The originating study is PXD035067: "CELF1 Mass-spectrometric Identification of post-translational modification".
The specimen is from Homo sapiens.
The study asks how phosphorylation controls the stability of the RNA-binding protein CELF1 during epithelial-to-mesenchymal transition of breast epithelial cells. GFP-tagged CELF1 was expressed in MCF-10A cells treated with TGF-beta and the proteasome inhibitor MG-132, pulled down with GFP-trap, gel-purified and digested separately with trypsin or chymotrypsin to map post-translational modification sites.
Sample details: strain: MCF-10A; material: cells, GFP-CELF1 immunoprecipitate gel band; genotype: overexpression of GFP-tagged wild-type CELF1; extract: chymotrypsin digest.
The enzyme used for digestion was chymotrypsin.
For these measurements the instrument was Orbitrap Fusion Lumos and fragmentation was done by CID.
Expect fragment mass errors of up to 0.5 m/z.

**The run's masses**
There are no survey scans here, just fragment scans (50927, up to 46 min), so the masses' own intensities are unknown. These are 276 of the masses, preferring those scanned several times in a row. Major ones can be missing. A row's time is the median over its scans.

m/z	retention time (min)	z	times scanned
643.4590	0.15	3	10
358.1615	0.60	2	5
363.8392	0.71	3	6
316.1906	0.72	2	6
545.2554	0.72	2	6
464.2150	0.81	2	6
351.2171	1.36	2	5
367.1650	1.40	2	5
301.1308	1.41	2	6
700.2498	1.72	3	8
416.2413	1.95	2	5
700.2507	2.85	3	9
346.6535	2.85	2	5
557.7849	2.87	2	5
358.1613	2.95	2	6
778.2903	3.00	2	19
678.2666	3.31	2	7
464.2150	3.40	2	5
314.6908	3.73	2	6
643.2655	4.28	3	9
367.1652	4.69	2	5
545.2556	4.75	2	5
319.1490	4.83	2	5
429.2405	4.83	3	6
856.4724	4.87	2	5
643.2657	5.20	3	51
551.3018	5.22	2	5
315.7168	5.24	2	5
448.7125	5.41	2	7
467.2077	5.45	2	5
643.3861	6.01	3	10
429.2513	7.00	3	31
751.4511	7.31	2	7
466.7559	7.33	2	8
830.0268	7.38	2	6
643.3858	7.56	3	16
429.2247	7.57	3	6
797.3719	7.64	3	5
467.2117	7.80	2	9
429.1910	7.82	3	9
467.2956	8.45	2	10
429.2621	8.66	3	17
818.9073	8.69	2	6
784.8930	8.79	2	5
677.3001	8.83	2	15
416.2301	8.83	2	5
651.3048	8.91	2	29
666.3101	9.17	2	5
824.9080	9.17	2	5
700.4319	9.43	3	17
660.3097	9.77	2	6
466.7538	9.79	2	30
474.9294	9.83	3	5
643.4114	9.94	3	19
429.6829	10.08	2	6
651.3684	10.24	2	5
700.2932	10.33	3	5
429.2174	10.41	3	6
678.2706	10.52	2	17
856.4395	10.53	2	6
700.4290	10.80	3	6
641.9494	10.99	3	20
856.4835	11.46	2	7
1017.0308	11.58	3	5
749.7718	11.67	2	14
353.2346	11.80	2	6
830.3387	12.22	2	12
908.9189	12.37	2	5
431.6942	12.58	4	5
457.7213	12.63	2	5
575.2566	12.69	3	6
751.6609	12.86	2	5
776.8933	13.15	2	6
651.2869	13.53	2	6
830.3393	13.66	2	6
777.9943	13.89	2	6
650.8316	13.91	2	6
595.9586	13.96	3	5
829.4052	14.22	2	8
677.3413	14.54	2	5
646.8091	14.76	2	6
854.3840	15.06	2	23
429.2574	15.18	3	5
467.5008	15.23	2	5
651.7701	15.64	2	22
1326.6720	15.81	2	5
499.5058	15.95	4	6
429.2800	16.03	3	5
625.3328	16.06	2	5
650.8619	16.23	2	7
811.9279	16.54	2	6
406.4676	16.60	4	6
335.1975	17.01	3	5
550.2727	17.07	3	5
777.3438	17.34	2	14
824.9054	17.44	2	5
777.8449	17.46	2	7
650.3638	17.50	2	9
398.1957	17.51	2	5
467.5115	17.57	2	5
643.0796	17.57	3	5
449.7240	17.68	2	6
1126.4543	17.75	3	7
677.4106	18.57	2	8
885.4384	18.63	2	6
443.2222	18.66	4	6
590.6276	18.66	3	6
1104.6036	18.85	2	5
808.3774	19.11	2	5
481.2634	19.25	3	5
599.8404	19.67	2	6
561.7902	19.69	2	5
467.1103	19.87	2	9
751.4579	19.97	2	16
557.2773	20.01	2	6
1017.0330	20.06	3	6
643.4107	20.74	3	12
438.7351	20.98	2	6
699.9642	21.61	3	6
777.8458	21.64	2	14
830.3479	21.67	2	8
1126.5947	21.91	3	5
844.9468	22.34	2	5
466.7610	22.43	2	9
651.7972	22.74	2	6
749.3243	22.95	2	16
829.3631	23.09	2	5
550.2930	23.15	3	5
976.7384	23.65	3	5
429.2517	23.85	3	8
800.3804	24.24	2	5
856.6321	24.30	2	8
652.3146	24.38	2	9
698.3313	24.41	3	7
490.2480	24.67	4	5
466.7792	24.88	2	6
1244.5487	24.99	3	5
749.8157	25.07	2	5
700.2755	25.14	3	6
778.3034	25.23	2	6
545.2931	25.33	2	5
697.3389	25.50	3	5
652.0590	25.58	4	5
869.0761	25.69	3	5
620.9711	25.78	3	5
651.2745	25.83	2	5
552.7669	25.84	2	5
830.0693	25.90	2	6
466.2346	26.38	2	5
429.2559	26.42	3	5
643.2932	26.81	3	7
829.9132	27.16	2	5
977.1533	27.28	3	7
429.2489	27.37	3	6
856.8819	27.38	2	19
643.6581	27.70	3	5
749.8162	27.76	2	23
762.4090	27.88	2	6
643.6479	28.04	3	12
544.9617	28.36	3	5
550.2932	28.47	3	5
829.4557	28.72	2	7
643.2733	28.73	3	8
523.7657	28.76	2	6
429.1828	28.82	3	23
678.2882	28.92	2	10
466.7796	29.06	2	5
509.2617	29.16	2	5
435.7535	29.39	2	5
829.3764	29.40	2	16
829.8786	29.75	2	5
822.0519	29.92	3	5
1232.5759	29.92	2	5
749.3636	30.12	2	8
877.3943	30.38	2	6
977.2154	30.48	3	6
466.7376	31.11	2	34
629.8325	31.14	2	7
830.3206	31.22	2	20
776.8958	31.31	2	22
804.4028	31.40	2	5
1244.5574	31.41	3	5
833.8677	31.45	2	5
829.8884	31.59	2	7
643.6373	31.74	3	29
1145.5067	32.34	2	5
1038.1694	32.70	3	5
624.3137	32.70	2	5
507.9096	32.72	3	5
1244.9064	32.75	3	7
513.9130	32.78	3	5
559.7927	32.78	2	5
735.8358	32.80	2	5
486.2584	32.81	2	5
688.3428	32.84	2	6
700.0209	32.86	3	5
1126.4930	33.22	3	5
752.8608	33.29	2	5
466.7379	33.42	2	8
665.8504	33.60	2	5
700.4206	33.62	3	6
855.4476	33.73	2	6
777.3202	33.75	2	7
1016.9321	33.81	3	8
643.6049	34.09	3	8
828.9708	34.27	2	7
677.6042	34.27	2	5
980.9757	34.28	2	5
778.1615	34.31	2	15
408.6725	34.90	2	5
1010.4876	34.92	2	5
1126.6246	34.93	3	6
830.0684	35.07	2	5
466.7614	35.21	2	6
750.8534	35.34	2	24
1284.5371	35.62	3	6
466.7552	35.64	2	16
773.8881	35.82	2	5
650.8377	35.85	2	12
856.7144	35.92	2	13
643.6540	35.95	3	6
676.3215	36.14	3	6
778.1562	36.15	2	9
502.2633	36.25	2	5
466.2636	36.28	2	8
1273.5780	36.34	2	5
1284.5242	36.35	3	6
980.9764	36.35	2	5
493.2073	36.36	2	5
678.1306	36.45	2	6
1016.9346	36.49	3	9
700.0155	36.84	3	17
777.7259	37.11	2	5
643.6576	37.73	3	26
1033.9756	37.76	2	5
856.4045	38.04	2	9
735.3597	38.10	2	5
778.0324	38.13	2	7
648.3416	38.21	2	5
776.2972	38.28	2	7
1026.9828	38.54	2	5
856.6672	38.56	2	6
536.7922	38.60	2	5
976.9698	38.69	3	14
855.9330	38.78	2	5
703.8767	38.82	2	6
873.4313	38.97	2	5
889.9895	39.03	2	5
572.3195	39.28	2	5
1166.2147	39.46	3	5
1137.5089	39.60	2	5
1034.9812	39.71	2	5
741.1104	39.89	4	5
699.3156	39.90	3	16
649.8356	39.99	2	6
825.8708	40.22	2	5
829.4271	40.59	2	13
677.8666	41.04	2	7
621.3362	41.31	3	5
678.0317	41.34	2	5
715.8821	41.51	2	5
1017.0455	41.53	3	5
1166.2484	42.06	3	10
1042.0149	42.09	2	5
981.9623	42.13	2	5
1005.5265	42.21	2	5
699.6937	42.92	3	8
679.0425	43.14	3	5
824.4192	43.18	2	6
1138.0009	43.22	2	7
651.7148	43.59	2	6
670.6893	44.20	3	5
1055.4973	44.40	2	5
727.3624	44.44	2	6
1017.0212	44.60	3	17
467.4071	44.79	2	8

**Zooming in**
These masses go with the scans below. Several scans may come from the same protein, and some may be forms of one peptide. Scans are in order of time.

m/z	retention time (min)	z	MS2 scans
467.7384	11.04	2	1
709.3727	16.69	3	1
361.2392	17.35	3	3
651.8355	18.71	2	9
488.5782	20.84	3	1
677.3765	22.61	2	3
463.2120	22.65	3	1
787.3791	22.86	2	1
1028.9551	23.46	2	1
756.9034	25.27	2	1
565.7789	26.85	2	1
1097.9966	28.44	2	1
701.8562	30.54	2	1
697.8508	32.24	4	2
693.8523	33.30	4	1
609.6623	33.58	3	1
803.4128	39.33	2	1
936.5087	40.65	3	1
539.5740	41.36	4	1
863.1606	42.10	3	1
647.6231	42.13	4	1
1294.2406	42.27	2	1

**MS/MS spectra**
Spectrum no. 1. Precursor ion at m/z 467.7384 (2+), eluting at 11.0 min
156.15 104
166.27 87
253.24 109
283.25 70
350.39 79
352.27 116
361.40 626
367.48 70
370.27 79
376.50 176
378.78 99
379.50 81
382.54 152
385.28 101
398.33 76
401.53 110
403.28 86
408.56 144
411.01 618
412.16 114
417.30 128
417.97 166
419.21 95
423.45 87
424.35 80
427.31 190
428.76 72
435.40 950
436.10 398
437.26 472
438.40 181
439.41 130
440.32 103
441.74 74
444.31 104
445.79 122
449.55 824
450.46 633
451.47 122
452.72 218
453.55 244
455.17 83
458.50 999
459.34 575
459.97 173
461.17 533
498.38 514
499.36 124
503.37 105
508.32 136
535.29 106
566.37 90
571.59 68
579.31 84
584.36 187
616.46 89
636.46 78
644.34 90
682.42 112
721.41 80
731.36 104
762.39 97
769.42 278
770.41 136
Best candidate: RAAQAPSSF
Match confidence: 0.99
Protein: C-1-tetrahydrofolate synthase, cytoplasmic (MTHFD1, P11586)
Peaks accounted for:
- parent-18(2+), 458.50
- b5, 498.38
- y4, 437.26
- b8, 769.42
- b4, 427.31
- y4 13C, 438.40
- y5, 508.32
- b8 13C, 770.41
- b5 13C, 499.36
- b7, 682.42
- y2, 253.24
- y1, 166.27
- y6, 636.46

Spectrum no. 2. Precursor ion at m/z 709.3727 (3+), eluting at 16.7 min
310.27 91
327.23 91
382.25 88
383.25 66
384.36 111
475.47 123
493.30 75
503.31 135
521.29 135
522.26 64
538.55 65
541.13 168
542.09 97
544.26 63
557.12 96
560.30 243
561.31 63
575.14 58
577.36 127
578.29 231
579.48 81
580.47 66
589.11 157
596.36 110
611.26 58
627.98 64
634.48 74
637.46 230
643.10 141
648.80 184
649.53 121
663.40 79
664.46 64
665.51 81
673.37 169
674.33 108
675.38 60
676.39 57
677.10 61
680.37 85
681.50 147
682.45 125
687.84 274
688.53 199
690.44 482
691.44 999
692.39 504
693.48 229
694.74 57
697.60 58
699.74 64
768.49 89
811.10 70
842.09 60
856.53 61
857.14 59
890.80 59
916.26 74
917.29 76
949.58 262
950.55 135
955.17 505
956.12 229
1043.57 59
Best candidate: KVRIM(ox)GPNYTPGKKEDLY with an M+1 precursor
Match confidence: 0.35
Protein: Elongation factor 2 (EEF2, P13639), if the peptide is right
Peaks accounted for:
- y8 or y16(2+), 949.58
- b11(2+), 637.46
- b17(3+), 648.80
- b10(2+), 589.11
- y4-18, 521.29
- y8(2+), 475.47
- b3, 384.36
- b16(2+), 916.26
- b9(2+), 538.55

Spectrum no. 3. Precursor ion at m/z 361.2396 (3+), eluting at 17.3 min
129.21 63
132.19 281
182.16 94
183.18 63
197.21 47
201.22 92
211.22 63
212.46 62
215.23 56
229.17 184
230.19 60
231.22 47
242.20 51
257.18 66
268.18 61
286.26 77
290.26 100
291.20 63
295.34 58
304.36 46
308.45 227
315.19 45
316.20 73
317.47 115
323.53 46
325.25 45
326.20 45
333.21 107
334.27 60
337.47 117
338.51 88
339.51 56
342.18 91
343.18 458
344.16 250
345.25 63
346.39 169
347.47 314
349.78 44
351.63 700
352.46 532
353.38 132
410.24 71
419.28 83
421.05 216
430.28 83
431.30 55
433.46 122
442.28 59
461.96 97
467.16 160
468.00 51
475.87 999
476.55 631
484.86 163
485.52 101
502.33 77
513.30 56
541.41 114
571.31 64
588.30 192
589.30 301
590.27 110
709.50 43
Best candidate: LKPIQRTIL
Match confidence: 0.95
Protein: Elongation factor 2 (EEF2, P13639)
Peaks accounted for:
- b8(2+), 475.87
- y1, 132.19
- y7(2+), 421.05
- y3, 346.39
- y8(2+), 484.86
- b7(2+), 419.28
- y4, 502.33
- b2, 242.20

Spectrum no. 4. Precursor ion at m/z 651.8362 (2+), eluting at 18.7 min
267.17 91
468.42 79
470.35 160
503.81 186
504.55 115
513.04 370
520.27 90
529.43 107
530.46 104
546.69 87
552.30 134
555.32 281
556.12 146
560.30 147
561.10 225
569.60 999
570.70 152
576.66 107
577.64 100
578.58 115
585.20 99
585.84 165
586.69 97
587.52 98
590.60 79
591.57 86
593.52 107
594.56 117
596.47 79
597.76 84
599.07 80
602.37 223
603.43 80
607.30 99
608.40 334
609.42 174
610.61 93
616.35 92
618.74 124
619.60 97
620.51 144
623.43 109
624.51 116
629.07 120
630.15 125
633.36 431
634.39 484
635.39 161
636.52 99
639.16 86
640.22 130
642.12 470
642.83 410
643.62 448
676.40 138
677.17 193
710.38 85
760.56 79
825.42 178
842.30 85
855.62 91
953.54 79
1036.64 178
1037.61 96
Best candidate: HELTQTDKALF
Match confidence: 0.99
Protein: C-1-tetrahydrofolate synthase, cytoplasmic (MTHFD1, P11586)
Peaks accounted for:
- b10(2+), 569.60
- parent-18(2+), 642.83
- b9(2+), 513.04
- y9, 1036.64
- b7, 825.42
- y6-18, 676.40
- y5, 593.52
- y9 13C, 1037.61
- b2, 267.17
- b6, 710.38
- b8, 953.54
- b8-18(2+), 468.42

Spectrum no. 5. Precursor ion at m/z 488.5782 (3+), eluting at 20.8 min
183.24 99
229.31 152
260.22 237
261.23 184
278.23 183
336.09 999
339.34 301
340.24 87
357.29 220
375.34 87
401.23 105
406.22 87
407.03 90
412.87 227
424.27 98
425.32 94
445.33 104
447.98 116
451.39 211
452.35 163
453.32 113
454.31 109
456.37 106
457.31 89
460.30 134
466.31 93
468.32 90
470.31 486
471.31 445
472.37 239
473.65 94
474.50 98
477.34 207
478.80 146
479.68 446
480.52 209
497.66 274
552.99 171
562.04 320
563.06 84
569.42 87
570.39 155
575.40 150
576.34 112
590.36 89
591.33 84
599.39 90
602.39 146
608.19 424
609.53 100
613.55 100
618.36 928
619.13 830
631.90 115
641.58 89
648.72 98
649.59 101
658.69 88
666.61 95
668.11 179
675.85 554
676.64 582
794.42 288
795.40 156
Best candidate: LDIEHADGKRYF
Match confidence: 0.99
Protein: Neutral alpha-glucosidase AB (GANAB, Q14697)
Peaks accounted for:
- y10(2+), 618.36
- y11(2+), 675.85
- b5, 608.19
- y9(2+), 562.04
- b7, 794.42
- b7 13C, 795.40
- b2, 229.31
- y4, 613.55
- b5-18, 590.36

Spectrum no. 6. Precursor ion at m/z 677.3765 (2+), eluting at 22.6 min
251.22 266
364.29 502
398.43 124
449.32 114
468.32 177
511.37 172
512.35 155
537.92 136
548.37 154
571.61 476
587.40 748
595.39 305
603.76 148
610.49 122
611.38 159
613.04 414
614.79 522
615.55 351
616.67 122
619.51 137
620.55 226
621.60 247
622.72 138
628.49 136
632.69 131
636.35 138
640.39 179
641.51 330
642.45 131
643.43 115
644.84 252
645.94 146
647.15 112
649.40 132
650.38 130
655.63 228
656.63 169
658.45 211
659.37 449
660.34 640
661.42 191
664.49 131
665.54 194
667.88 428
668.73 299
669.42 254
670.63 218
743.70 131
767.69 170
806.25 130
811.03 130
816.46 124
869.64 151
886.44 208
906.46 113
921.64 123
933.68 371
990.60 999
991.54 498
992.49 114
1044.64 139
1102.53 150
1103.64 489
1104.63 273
Best candidate: IHLPSPVTAQKY
Match confidence: 0.99
Protein: Elongation factor 2 (EEF2, P13639)
Peaks accounted for:
- y9, 990.60
- b3, 364.29
- y9 13C, 991.54
- y10, 1103.64
- parent-18(2+), 667.88
- y10 13C, 1104.63
- b2, 251.22
- b5, 548.37
- b10, 1044.64
- y5, 610.49

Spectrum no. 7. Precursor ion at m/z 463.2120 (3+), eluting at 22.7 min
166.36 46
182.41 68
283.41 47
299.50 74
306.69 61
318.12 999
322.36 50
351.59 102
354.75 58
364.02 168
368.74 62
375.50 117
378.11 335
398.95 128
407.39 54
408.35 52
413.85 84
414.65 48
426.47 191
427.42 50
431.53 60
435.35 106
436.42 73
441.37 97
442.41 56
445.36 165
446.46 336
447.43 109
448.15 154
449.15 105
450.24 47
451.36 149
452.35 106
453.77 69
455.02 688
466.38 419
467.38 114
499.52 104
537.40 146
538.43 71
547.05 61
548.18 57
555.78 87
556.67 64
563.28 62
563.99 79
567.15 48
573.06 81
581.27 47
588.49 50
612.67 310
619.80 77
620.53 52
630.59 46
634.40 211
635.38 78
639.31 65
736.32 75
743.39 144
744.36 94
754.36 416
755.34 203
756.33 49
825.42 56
Best candidate: GDRYFDPAN(deam)GKF
Match confidence: 0.95
Protein: Elongation factor 2 (EEF2, P13639)
Peaks accounted for:
- y6(2+), 318.12
- y4, 466.38
- b6, 754.36
- b6(2+), 378.11
- y6, 634.40
- b6 13C, 755.34
- b7(2+), 426.47
- y5, 537.40
- y7(2+), 375.50
- y4 13C, 467.38
- y6 13C, 635.38
- b5, 639.31

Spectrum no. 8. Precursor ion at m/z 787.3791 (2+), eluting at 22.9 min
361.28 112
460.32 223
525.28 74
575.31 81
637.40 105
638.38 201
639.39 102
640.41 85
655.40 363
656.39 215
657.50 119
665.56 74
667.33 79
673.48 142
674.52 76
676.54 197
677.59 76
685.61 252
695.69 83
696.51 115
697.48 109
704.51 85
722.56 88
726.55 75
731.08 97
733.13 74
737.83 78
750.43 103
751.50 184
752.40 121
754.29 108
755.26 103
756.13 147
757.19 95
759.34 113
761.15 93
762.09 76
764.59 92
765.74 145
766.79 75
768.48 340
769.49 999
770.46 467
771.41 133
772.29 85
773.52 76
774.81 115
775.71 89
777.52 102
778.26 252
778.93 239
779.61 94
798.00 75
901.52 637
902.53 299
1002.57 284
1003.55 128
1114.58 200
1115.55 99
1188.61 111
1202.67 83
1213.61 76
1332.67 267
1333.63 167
Best candidate: LQGSGETPQTDVRW
Match confidence: 0.99
Protein: Neutral alpha-glucosidase AB (GANAB, Q14697)
Peaks accounted for:
- y7, 901.52
- b7-18, 655.40
- y7 13C, 902.53
- y8, 1002.57
- y12, 1332.67
- y3, 460.32
- y11(2+), 638.38
- b11, 1114.58
- y12 13C, 1333.63
- b7, 673.48
- y8 13C, 1003.55
- y2, 361.28
- y10, 1188.61
- b11 13C, 1115.55
- y13(2+), 731.08
- y4, 575.31
- b7 13C, 674.52
- b12, 1213.61

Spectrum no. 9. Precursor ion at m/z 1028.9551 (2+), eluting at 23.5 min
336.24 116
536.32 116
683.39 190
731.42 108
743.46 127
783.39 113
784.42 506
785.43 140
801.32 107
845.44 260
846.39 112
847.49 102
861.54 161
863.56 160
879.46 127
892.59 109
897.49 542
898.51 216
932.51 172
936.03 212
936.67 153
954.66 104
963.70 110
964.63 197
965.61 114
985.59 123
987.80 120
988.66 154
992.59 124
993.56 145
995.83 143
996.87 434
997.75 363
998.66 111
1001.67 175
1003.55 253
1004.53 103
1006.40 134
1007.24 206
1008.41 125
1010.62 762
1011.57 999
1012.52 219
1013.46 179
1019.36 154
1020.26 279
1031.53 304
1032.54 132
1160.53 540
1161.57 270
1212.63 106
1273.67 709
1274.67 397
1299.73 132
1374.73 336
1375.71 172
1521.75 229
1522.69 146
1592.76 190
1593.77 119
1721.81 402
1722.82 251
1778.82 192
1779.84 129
Best candidate: SVSGRDENSVELTM(ox)AEGPY
Match confidence: 0.99
Protein: Neutral alpha-glucosidase AB (GANAB, Q14697)
Peaks accounted for:
- b12, 1273.67
- y8, 897.49
- b11, 1160.53
- y7, 784.42
- b16, 1721.81
- b12 13C, 1274.67
- b13, 1374.73
- b10, 1031.53
- parent-18(2+), 1020.26
- b11 13C, 1161.57
- b8, 845.44
- a10, 1003.55
- b16 13C, 1722.82
- b14, 1521.75
- y8 13C, 898.51
- y17(2+), 936.03
- b17, 1778.82
- b15, 1592.76
- y6, 683.39
- b9, 932.51
- b13 13C, 1375.71
- b16(2+), 861.54
- b14 13C, 1522.69
- y7 13C, 785.43
- b10 13C, 1032.54
- b17 13C, 1779.84
- y8-18, 879.46
- y18(2+), 985.59
- b15 13C, 1593.77
- y3, 336.24
- y5, 536.32
- b8 13C, 846.39
- y16(2+), 892.59
- b7, 731.42
- y11, 1212.63

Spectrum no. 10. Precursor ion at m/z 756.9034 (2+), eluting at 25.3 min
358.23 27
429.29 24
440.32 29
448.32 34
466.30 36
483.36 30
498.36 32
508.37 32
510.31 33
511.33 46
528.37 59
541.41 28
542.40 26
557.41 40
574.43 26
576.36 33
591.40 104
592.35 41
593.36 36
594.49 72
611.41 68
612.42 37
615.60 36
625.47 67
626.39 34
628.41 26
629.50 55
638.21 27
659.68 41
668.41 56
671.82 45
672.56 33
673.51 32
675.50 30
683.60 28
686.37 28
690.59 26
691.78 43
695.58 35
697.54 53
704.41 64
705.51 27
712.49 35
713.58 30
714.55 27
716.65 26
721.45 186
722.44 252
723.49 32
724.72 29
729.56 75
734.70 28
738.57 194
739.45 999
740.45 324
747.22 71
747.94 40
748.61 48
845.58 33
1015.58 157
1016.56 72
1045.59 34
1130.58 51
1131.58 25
Best candidate: VAIVDPHIKVDSGY
Match confidence: 0.90
Protein: Neutral alpha-glucosidase AB (GANAB, Q14697)
Peaks accounted for:
- y9, 1015.58
- y9 13C, 1016.56
- y6, 668.41
- y10, 1130.58
- b8, 845.58
- b5, 498.36
- y10 13C, 1131.58

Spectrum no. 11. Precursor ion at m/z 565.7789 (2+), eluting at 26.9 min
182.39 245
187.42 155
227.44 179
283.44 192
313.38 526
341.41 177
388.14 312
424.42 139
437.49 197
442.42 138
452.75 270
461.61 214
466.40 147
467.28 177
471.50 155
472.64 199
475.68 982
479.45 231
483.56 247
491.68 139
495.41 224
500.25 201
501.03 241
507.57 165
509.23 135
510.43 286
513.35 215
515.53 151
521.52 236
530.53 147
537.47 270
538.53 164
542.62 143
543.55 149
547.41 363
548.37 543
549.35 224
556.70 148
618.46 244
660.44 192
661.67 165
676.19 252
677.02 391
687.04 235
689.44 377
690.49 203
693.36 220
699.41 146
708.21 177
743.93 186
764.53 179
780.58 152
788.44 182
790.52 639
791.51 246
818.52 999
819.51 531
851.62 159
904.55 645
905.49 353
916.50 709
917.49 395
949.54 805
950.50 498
Best candidate: TLKQFAEMY
Match confidence: 0.99
Protein: Elongation factor 2 (EEF2, P13639)
Peaks accounted for:
- b7, 818.52
- b8, 949.54
- y7, 916.50
- b7 13C, 819.51
- y2, 313.38
- b8 13C, 950.50
- y7 13C, 917.49
- b6, 689.44
- b5, 618.46
- y4, 513.35
- b6 13C, 690.49
- y5, 660.44
- y6, 788.44
- b4, 471.50
- y8(2+), 515.53
- parent-18(2+), 556.70

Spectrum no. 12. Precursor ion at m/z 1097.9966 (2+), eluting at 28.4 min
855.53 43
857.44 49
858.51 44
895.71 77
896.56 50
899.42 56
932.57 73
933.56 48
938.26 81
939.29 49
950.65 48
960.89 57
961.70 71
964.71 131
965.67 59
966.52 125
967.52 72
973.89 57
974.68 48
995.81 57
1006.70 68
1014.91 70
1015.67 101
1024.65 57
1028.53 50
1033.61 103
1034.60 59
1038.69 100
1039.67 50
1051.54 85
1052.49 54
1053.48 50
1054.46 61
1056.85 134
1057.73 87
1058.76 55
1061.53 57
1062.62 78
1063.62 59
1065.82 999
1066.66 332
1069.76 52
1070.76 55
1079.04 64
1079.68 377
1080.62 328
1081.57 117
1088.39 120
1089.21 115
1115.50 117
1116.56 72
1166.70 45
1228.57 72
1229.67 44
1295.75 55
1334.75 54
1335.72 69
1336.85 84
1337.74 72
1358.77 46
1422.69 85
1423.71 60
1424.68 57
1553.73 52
Best candidate: SWLQQEGHLSEEEM(ox)ARTF with an M+1 precursor
Match confidence: 0.99
Protein: Trifunctional purine biosynthetic protein adenosine-3 (GART, P22102)
Peaks accounted for:
- b9, 1079.68
- b9 13C, 1080.62
- b16(2+), 964.71
- b8, 966.52
- parent-18(2+), 1088.39
- y9, 1115.50
- y12, 1422.69
- a9, 1051.54
- b9-17, 1062.62
- y9 13C, 1116.56
- b8 13C, 967.52
- y10, 1228.57
- y12 13C, 1423.71
- b9-17 13C, 1063.62
- b9-18, 1061.53
- y7, 899.42
- b11, 1295.75
- b13, 1553.73
- y8, 1028.53
- b10, 1166.70
- y10 13C, 1229.67

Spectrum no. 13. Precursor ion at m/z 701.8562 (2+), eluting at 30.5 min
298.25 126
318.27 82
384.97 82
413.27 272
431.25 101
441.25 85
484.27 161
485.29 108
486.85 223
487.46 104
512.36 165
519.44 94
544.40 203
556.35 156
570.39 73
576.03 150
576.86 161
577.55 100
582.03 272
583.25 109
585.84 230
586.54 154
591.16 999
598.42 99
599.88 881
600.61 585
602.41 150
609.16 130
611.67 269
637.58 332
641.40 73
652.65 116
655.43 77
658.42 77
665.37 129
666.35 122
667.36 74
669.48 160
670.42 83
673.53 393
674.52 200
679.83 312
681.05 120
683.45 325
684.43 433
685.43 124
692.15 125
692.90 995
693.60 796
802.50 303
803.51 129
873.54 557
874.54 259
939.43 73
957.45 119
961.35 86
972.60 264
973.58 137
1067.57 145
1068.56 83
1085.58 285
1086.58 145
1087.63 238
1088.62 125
Best candidate: EWDVAEARKIW
Match confidence: 0.99
Protein: Elongation factor 2 (EEF2, P13639)
Peaks accounted for:
- parent-18(2+), 692.90
- b10(2+), 599.88
- y7, 873.54
- y5, 673.53
- y10(2+), 637.58
- y6, 802.50
- b9, 1085.58
- b3-18, 413.27
- y8, 972.60
- y7 13C, 874.54
- y9, 1087.63
- y8(2+), 486.85
- y9(2+), 544.40
- y5 13C, 674.52
- y4, 602.41
- b9 13C, 1086.58
- b9-18, 1067.57
- y8 13C, 973.58
- y6 13C, 803.51
- b2-18, 298.25
- y9 13C, 1088.62
- b8, 957.45
- b3, 431.25
- y2, 318.27
- y5-18, 655.43
- b8-18, 939.43

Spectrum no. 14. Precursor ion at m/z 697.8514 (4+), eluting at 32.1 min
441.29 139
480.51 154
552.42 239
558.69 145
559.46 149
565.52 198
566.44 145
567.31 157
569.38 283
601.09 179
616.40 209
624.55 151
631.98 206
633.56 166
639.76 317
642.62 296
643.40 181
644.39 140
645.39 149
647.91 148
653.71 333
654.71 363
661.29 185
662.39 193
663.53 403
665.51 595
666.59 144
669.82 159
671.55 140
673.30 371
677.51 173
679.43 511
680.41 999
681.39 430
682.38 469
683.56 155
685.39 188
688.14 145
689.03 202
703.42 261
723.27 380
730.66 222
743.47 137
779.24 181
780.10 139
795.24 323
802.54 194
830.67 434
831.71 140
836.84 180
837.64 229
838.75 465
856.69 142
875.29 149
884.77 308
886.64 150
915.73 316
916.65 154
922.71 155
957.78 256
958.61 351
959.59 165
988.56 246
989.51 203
Best candidate: M(ox)KARPFPDGLAEDIDKGEVSARQEL
Match confidence: 0.98
Protein: Elongation factor 2 (EEF2, P13639)
Peaks accounted for:
- b12(2+), 665.51
- y23(3+), 838.75
- y15(2+), 830.67
- b13(2+), 723.27
- y12(2+), 673.30
- y14(2+), 795.24
- y17(2+), 915.73
- y6, 703.42
- y9, 988.56
- y13(2+) or y20(3+), 730.66
- y5, 616.40
- b10(2+), 565.52
- y7, 802.54
- y6-18, 685.39
- b15(2+), 836.84
- b11(2+) or b16(3+), 601.09

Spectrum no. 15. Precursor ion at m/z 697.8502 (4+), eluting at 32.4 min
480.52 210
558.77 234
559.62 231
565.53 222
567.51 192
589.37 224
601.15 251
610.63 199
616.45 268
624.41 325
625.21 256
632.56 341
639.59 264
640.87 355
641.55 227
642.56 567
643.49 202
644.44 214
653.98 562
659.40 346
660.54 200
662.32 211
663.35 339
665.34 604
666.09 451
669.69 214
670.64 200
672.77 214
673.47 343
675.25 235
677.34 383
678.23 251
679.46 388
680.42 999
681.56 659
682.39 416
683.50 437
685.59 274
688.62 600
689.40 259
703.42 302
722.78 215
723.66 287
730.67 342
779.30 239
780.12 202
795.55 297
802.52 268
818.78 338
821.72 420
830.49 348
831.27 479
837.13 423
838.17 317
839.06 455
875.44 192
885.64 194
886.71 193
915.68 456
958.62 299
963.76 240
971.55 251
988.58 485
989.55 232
The same precursor as scan 14 and at about the same time. Recurring here: that scan's b12(2+), b13(2+), b15(2+), y6, y7, y9, y15(2+) and y17(2+).
Best candidate: M(ox)KARPFPDGLAEDIDKGEVSARQEL
Match confidence: 0.98
Protein: Elongation factor 2 (EEF2, P13639)
Peaks accounted for:
- b12(2+), 665.34
- y9, 988.58
- y17(2+), 915.68
- b15(2+), 837.13
- y15(2+), 830.49
- y13(2+) or y20(3+), 730.67
- y6, 703.42
- y7, 802.52
- y5 or y11(2+), 616.45
- b11(2+) or b16(3+), 601.15
- b14(2+), 779.30
- y9 13C, 989.55
- b10(2+), 565.53
- b13(2+), 722.78
- y12(2+), 672.77
- b8(2+), 480.52

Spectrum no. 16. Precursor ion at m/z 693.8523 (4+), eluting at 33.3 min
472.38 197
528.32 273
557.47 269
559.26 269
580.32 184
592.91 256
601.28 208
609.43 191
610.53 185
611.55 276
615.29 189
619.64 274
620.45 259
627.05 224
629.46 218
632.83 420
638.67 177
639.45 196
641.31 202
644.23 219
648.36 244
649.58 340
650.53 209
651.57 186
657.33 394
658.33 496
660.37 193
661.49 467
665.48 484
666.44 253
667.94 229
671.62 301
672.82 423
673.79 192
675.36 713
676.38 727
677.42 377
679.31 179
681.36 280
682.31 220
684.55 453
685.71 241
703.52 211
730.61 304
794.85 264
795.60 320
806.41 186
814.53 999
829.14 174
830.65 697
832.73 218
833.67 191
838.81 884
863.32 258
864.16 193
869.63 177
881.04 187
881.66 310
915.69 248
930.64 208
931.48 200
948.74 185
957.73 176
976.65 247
Compared with scan 15, this peptide measures about 15.99 Da lighter. Shared peaks include scan 15's y6, y12(2+), y15(2+) and y17(2+). Shifted by that mass, divided by the ion's charge: scan 15's b8(2+) to 472.38, b10(2+) to 557.47, b12(2+) to 657.33, b15(2+) to 829.14.
Best candidate: MKARPFPDGLAEDIDKGEVSARQEL
Match confidence: 0.99
Protein: Elongation factor 2 (EEF2, P13639)
Peaks accounted for:
- y15(2+), 830.65
- y12(2+), 672.82
- b12(2+), 657.33
- y13(2+) or y20(3+), 730.61
- b10(2+), 557.47
- y14(2+), 794.85
- b11(2+), 592.91
- y17(2+), 915.69
- y6, 703.52
- b8(2+), 472.38
- b15(2+), 829.14

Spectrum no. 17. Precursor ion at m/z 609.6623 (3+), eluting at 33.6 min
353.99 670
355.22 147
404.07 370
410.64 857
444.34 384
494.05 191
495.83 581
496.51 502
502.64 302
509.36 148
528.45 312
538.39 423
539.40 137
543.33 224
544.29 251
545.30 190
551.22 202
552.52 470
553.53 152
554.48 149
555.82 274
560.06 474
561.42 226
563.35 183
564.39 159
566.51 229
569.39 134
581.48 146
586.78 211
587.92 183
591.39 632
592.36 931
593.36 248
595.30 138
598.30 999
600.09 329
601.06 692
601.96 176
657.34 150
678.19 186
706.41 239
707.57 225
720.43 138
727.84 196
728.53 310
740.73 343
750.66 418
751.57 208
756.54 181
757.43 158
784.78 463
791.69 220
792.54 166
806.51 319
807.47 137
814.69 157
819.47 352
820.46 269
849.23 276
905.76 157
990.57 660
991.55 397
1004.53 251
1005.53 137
Best candidate: QMITIHLPSPVTAQKY
Match confidence: 0.90
Protein: Elongation factor 2 (EEF2, P13639)
Peaks accounted for:
- y9, 990.57
- y9(2+), 495.83
- b10(2+), 560.06
- y10(2+), 552.52
- y14(2+), 784.78
- y9 13C, 991.55
- y7, 806.51
- b6-18, 706.41
- y13(2+), 727.84
- y4, 509.36
- y7 13C, 807.47
- b5-18, 569.39

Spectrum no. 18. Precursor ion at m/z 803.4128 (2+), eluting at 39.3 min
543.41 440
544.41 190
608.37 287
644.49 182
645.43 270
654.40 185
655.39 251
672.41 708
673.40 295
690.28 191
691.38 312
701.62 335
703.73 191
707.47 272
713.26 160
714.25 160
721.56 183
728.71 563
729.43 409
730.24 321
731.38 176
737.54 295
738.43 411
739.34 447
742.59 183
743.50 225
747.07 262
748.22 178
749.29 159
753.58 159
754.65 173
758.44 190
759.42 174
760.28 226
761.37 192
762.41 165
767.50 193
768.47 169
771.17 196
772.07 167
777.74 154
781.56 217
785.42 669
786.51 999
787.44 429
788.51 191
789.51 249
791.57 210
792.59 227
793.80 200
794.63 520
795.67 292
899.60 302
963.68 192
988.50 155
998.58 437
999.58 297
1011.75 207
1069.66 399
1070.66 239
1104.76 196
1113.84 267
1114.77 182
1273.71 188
Best candidate: LNEIKDSVVAGFQW
Match confidence: 0.99
Protein: Elongation factor 2 (EEF2, P13639)
Peaks accounted for:
- parent-18(2+), 794.63
- b9, 998.58
- b10, 1069.66
- b13(2+), 701.62
- b8, 899.60
- b9 13C, 999.58
- y5, 608.37
- y6, 707.47
- y13(2+), 747.07
- y7-17, 789.51
- b10 13C, 1070.66
- b12, 1273.71

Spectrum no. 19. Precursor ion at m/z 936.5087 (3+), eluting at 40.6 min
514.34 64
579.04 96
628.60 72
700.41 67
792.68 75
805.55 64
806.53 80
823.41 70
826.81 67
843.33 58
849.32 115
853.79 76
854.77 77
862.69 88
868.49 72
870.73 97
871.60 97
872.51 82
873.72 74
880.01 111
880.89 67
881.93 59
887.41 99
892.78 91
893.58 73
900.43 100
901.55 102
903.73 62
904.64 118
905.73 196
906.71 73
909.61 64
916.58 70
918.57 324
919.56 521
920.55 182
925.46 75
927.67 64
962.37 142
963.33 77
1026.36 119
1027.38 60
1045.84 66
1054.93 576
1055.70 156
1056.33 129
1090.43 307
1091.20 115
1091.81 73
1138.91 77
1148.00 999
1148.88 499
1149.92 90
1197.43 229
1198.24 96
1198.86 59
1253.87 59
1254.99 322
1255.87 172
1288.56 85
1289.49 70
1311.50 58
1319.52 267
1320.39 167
Best candidate: VAEDVDAGQIILQEAVPVKRGDTVATL
Match confidence: 0.99
Protein: Trifunctional purine biosynthetic protein adenosine-3 (GART, P22102)
Peaks accounted for:
- y22(2+), 1148.00
- y20(2+), 1054.93
- y24(2+), 1254.99
- y21(2+), 1090.43
- y25(2+), 1319.52
- y23(2+), 1197.43
- y17(2+), 905.73
- y18(2+), 962.37
- y19(2+), 1026.36
- y16(2+), 849.32
- y25(3+), 880.01
- y11(2+), 579.04
- b25(2+), 1288.56
- b7, 700.41
- b5, 514.34

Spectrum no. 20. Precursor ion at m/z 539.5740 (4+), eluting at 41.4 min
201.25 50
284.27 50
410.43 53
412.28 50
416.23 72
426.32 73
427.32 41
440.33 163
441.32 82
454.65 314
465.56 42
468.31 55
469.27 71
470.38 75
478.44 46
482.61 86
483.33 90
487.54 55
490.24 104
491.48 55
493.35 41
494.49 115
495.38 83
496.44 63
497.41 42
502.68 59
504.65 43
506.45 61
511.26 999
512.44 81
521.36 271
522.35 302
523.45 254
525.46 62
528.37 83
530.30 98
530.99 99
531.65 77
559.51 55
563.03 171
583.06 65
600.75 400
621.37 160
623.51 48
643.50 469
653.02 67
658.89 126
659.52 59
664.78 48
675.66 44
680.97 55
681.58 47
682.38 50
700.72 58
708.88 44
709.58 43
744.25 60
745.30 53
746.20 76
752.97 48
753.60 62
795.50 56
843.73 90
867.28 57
Best candidate: DLKLPVEDKIRIIAQKIY
Match confidence: 0.99
Protein: C-1-tetrahydrofolate synthase, cytoplasmic (MTHFD1, P11586)
Peaks accounted for:
- b9-18(2+) or b9-17(2+), 511.26
- y16(3+), 643.50
- y15(3+), 600.75
- y11(3+), 454.65
- y14(3+), 563.03
- b16(3+), 621.37
- b17(3+), 658.89
- y14(2+), 843.73
- b4, 470.38
- b7, 795.50
- y9(2+), 559.51
- y10(2+), 623.51

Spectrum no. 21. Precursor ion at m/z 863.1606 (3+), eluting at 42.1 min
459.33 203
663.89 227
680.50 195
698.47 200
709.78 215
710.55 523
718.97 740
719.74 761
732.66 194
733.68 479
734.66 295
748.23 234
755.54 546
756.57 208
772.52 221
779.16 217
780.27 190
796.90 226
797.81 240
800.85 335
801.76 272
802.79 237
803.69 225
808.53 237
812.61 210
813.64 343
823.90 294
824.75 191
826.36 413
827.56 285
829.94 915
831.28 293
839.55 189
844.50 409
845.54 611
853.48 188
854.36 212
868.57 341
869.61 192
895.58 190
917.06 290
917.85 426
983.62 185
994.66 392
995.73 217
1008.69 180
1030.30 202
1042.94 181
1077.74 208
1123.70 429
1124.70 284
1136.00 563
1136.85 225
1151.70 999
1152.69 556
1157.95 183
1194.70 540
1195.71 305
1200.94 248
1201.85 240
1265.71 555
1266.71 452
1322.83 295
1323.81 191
Best candidate: SVSPVVRVAVEAKNPADLPKLVEGL
Match confidence: 0.99
Protein: Elongation factor 2 (EEF2, P13639)
Peaks accounted for:
- y11, 1151.70
- b14(2+), 718.97
- b22(2+), 1136.00
- y11 13C, 1152.69
- y12, 1265.71
- y7, 755.54
- b12, 1194.70
- y12 13C, 1266.71
- b11, 1123.70
- b10, 994.66
- y8, 868.57
- b12 13C, 1195.71
- b13, 1322.83
- b18(2+), 917.06
- b11 13C, 1124.70
- y15(2+), 797.81
- b10 13C, 995.73
- y7 13C, 756.57
- y8 13C, 869.61
- b13 13C, 1323.81
- b9, 895.58
- y9, 983.62
- y22(2+), 1157.95

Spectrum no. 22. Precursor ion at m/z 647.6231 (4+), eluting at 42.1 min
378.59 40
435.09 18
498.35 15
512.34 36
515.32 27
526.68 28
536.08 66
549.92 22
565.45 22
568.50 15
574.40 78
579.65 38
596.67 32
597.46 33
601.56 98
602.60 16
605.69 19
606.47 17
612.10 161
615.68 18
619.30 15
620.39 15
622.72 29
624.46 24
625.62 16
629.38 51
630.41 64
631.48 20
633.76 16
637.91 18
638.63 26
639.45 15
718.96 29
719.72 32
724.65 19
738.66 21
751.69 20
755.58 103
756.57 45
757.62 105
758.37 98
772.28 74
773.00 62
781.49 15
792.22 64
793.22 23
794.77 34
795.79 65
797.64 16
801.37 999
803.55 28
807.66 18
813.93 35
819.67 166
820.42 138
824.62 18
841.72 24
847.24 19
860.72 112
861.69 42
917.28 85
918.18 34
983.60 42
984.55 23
Same neutral mass as scan 21, at another charge and at about the same time. Shared peaks include scan 21's b18(2+), y7 and y9.
Best candidate: SVSPVVRVAVEAKNPADLPKLVEGL
Match confidence: 0.99
Protein: Elongation factor 2 (EEF2, P13639)
Peaks accounted for:
- y23(3+), 801.37
- b24(3+), 819.67
- b18(3+), 612.10
- b17(2+), 860.72
- b22(3+), 757.62
- y7, 755.58
- b15-18(2+), 758.37
- b18(2+), 917.28
- y7 13C, 756.57
- y9, 983.60
- y9 13C, 984.55

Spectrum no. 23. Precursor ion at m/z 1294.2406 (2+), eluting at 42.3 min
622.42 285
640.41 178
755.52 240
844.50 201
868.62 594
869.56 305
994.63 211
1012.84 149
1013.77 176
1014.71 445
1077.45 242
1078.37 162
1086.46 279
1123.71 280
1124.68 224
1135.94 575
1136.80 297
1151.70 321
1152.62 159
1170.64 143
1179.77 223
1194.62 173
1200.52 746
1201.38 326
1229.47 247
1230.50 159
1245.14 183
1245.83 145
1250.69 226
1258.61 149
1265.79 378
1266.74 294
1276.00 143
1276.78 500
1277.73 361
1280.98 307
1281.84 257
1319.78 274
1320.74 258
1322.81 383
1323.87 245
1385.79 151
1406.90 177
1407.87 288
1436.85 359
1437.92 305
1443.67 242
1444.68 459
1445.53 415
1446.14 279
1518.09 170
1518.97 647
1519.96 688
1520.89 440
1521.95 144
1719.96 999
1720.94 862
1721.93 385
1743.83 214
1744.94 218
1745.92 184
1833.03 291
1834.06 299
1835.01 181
The same neutral mass as scan 21, in a different charge state and at about the same time. Shared peaks include scan 21's b11, b12, b13, b22(2+), y7, y8, y11 and y12.
Best candidate: SVSPVVRVAVEAKNPADLPKLVEGL
Match confidence: 0.99
Protein: Elongation factor 2 (EEF2, P13639)
Peaks accounted for:
- b17, 1719.96
- b17 13C, 1720.94
- y8, 868.62
- b22(2+), 1135.94
- b13, 1322.81
- y12, 1265.79
- b14, 1436.85
- y11, 1151.70
- y8 13C, 869.56
- b14 13C, 1437.92
- b18 13C, 1834.06
- y12 13C, 1266.74
- b18, 1833.03
- b11, 1123.71
- b13 13C, 1323.87
- y7, 755.52
- y24(2+), 1250.69
- b11 13C, 1124.68
- b10, 994.63
- y6-18, 640.41
- b12, 1194.62
- y11 13C, 1152.62

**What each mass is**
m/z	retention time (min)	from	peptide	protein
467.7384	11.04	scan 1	RAAQAPSSF	MTHFD1
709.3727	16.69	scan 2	KVRIM(ox)GPNYTPGKKEDLY with an M+1 precursor (only a guess)	EEF2, if the peptide is right
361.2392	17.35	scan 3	LKPIQRTIL	EEF2
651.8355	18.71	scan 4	HELTQTDKALF	MTHFD1
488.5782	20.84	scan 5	LDIEHADGKRYF	GANAB
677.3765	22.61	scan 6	IHLPSPVTAQKY	EEF2
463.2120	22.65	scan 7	GDRYFDPAN(deam)GKF	EEF2
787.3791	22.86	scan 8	LQGSGETPQTDVRW	GANAB
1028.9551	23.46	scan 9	SVSGRDENSVELTM(ox)AEGPY	GANAB
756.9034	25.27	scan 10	VAIVDPHIKVDSGY	GANAB
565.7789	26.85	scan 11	TLKQFAEMY	EEF2
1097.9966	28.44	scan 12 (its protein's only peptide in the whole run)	SWLQQEGHLSEEEM(ox)ARTF with an M+1 precursor	GART (rests on one peptide)
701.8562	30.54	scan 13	EWDVAEARKIW	EEF2
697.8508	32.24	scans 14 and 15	M(ox)KARPFPDGLAEDIDKGEVSARQEL	EEF2
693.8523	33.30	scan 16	MKARPFPDGLAEDIDKGEVSARQEL	EEF2
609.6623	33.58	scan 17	QMITIHLPSPVTAQKY	EEF2
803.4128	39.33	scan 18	LNEIKDSVVAGFQW	EEF2
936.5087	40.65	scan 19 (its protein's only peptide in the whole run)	VAEDVDAGQIILQEAVPVKRGDTVATL	GART (rests on one peptide)
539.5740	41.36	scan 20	DLKLPVEDKIRIIAQKIY	MTHFD1
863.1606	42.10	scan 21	SVSPVVRVAVEAKNPADLPKLVEGL	EEF2
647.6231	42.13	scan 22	SVSPVVRVAVEAKNPADLPKLVEGL	EEF2
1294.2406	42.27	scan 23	SVSPVVRVAVEAKNPADLPKLVEGL	EEF2

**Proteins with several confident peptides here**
- Scans 1, 4 and 20: 3 peptides of C-1-tetrahydrofolate synthase, cytoplasmic (MTHFD1, P11586). These scans cover residues 466-476, 804-812 and 817-834 of its 935 residues.
- Scans 3, 6, 7, 11, 13, 14, 15, 16, 17, 18, 21, 22 and 23: 9 peptides of Elongation factor 2 (EEF2, P13639). These scans cover residues 224-232, 262-273, 352-367, 444-452, 500-524, 604-628, 640-650 and 672-685 of its 858 residues. Scan 2 may belong here too.
- Scans 5, 8, 9 and 10: 4 peptides of Neutral alpha-glucosidase AB (GANAB, Q14697). These scans cover residues 129-147, 342-355, 428-439 and 464-477 of its 944 residues.
- Scans 12 and 19: 2 peptides of Trifunctional purine biosynthetic protein adenosine-3 (GART, P22102). These scans cover residues 714-731 and 946-972 of its 1010 residues.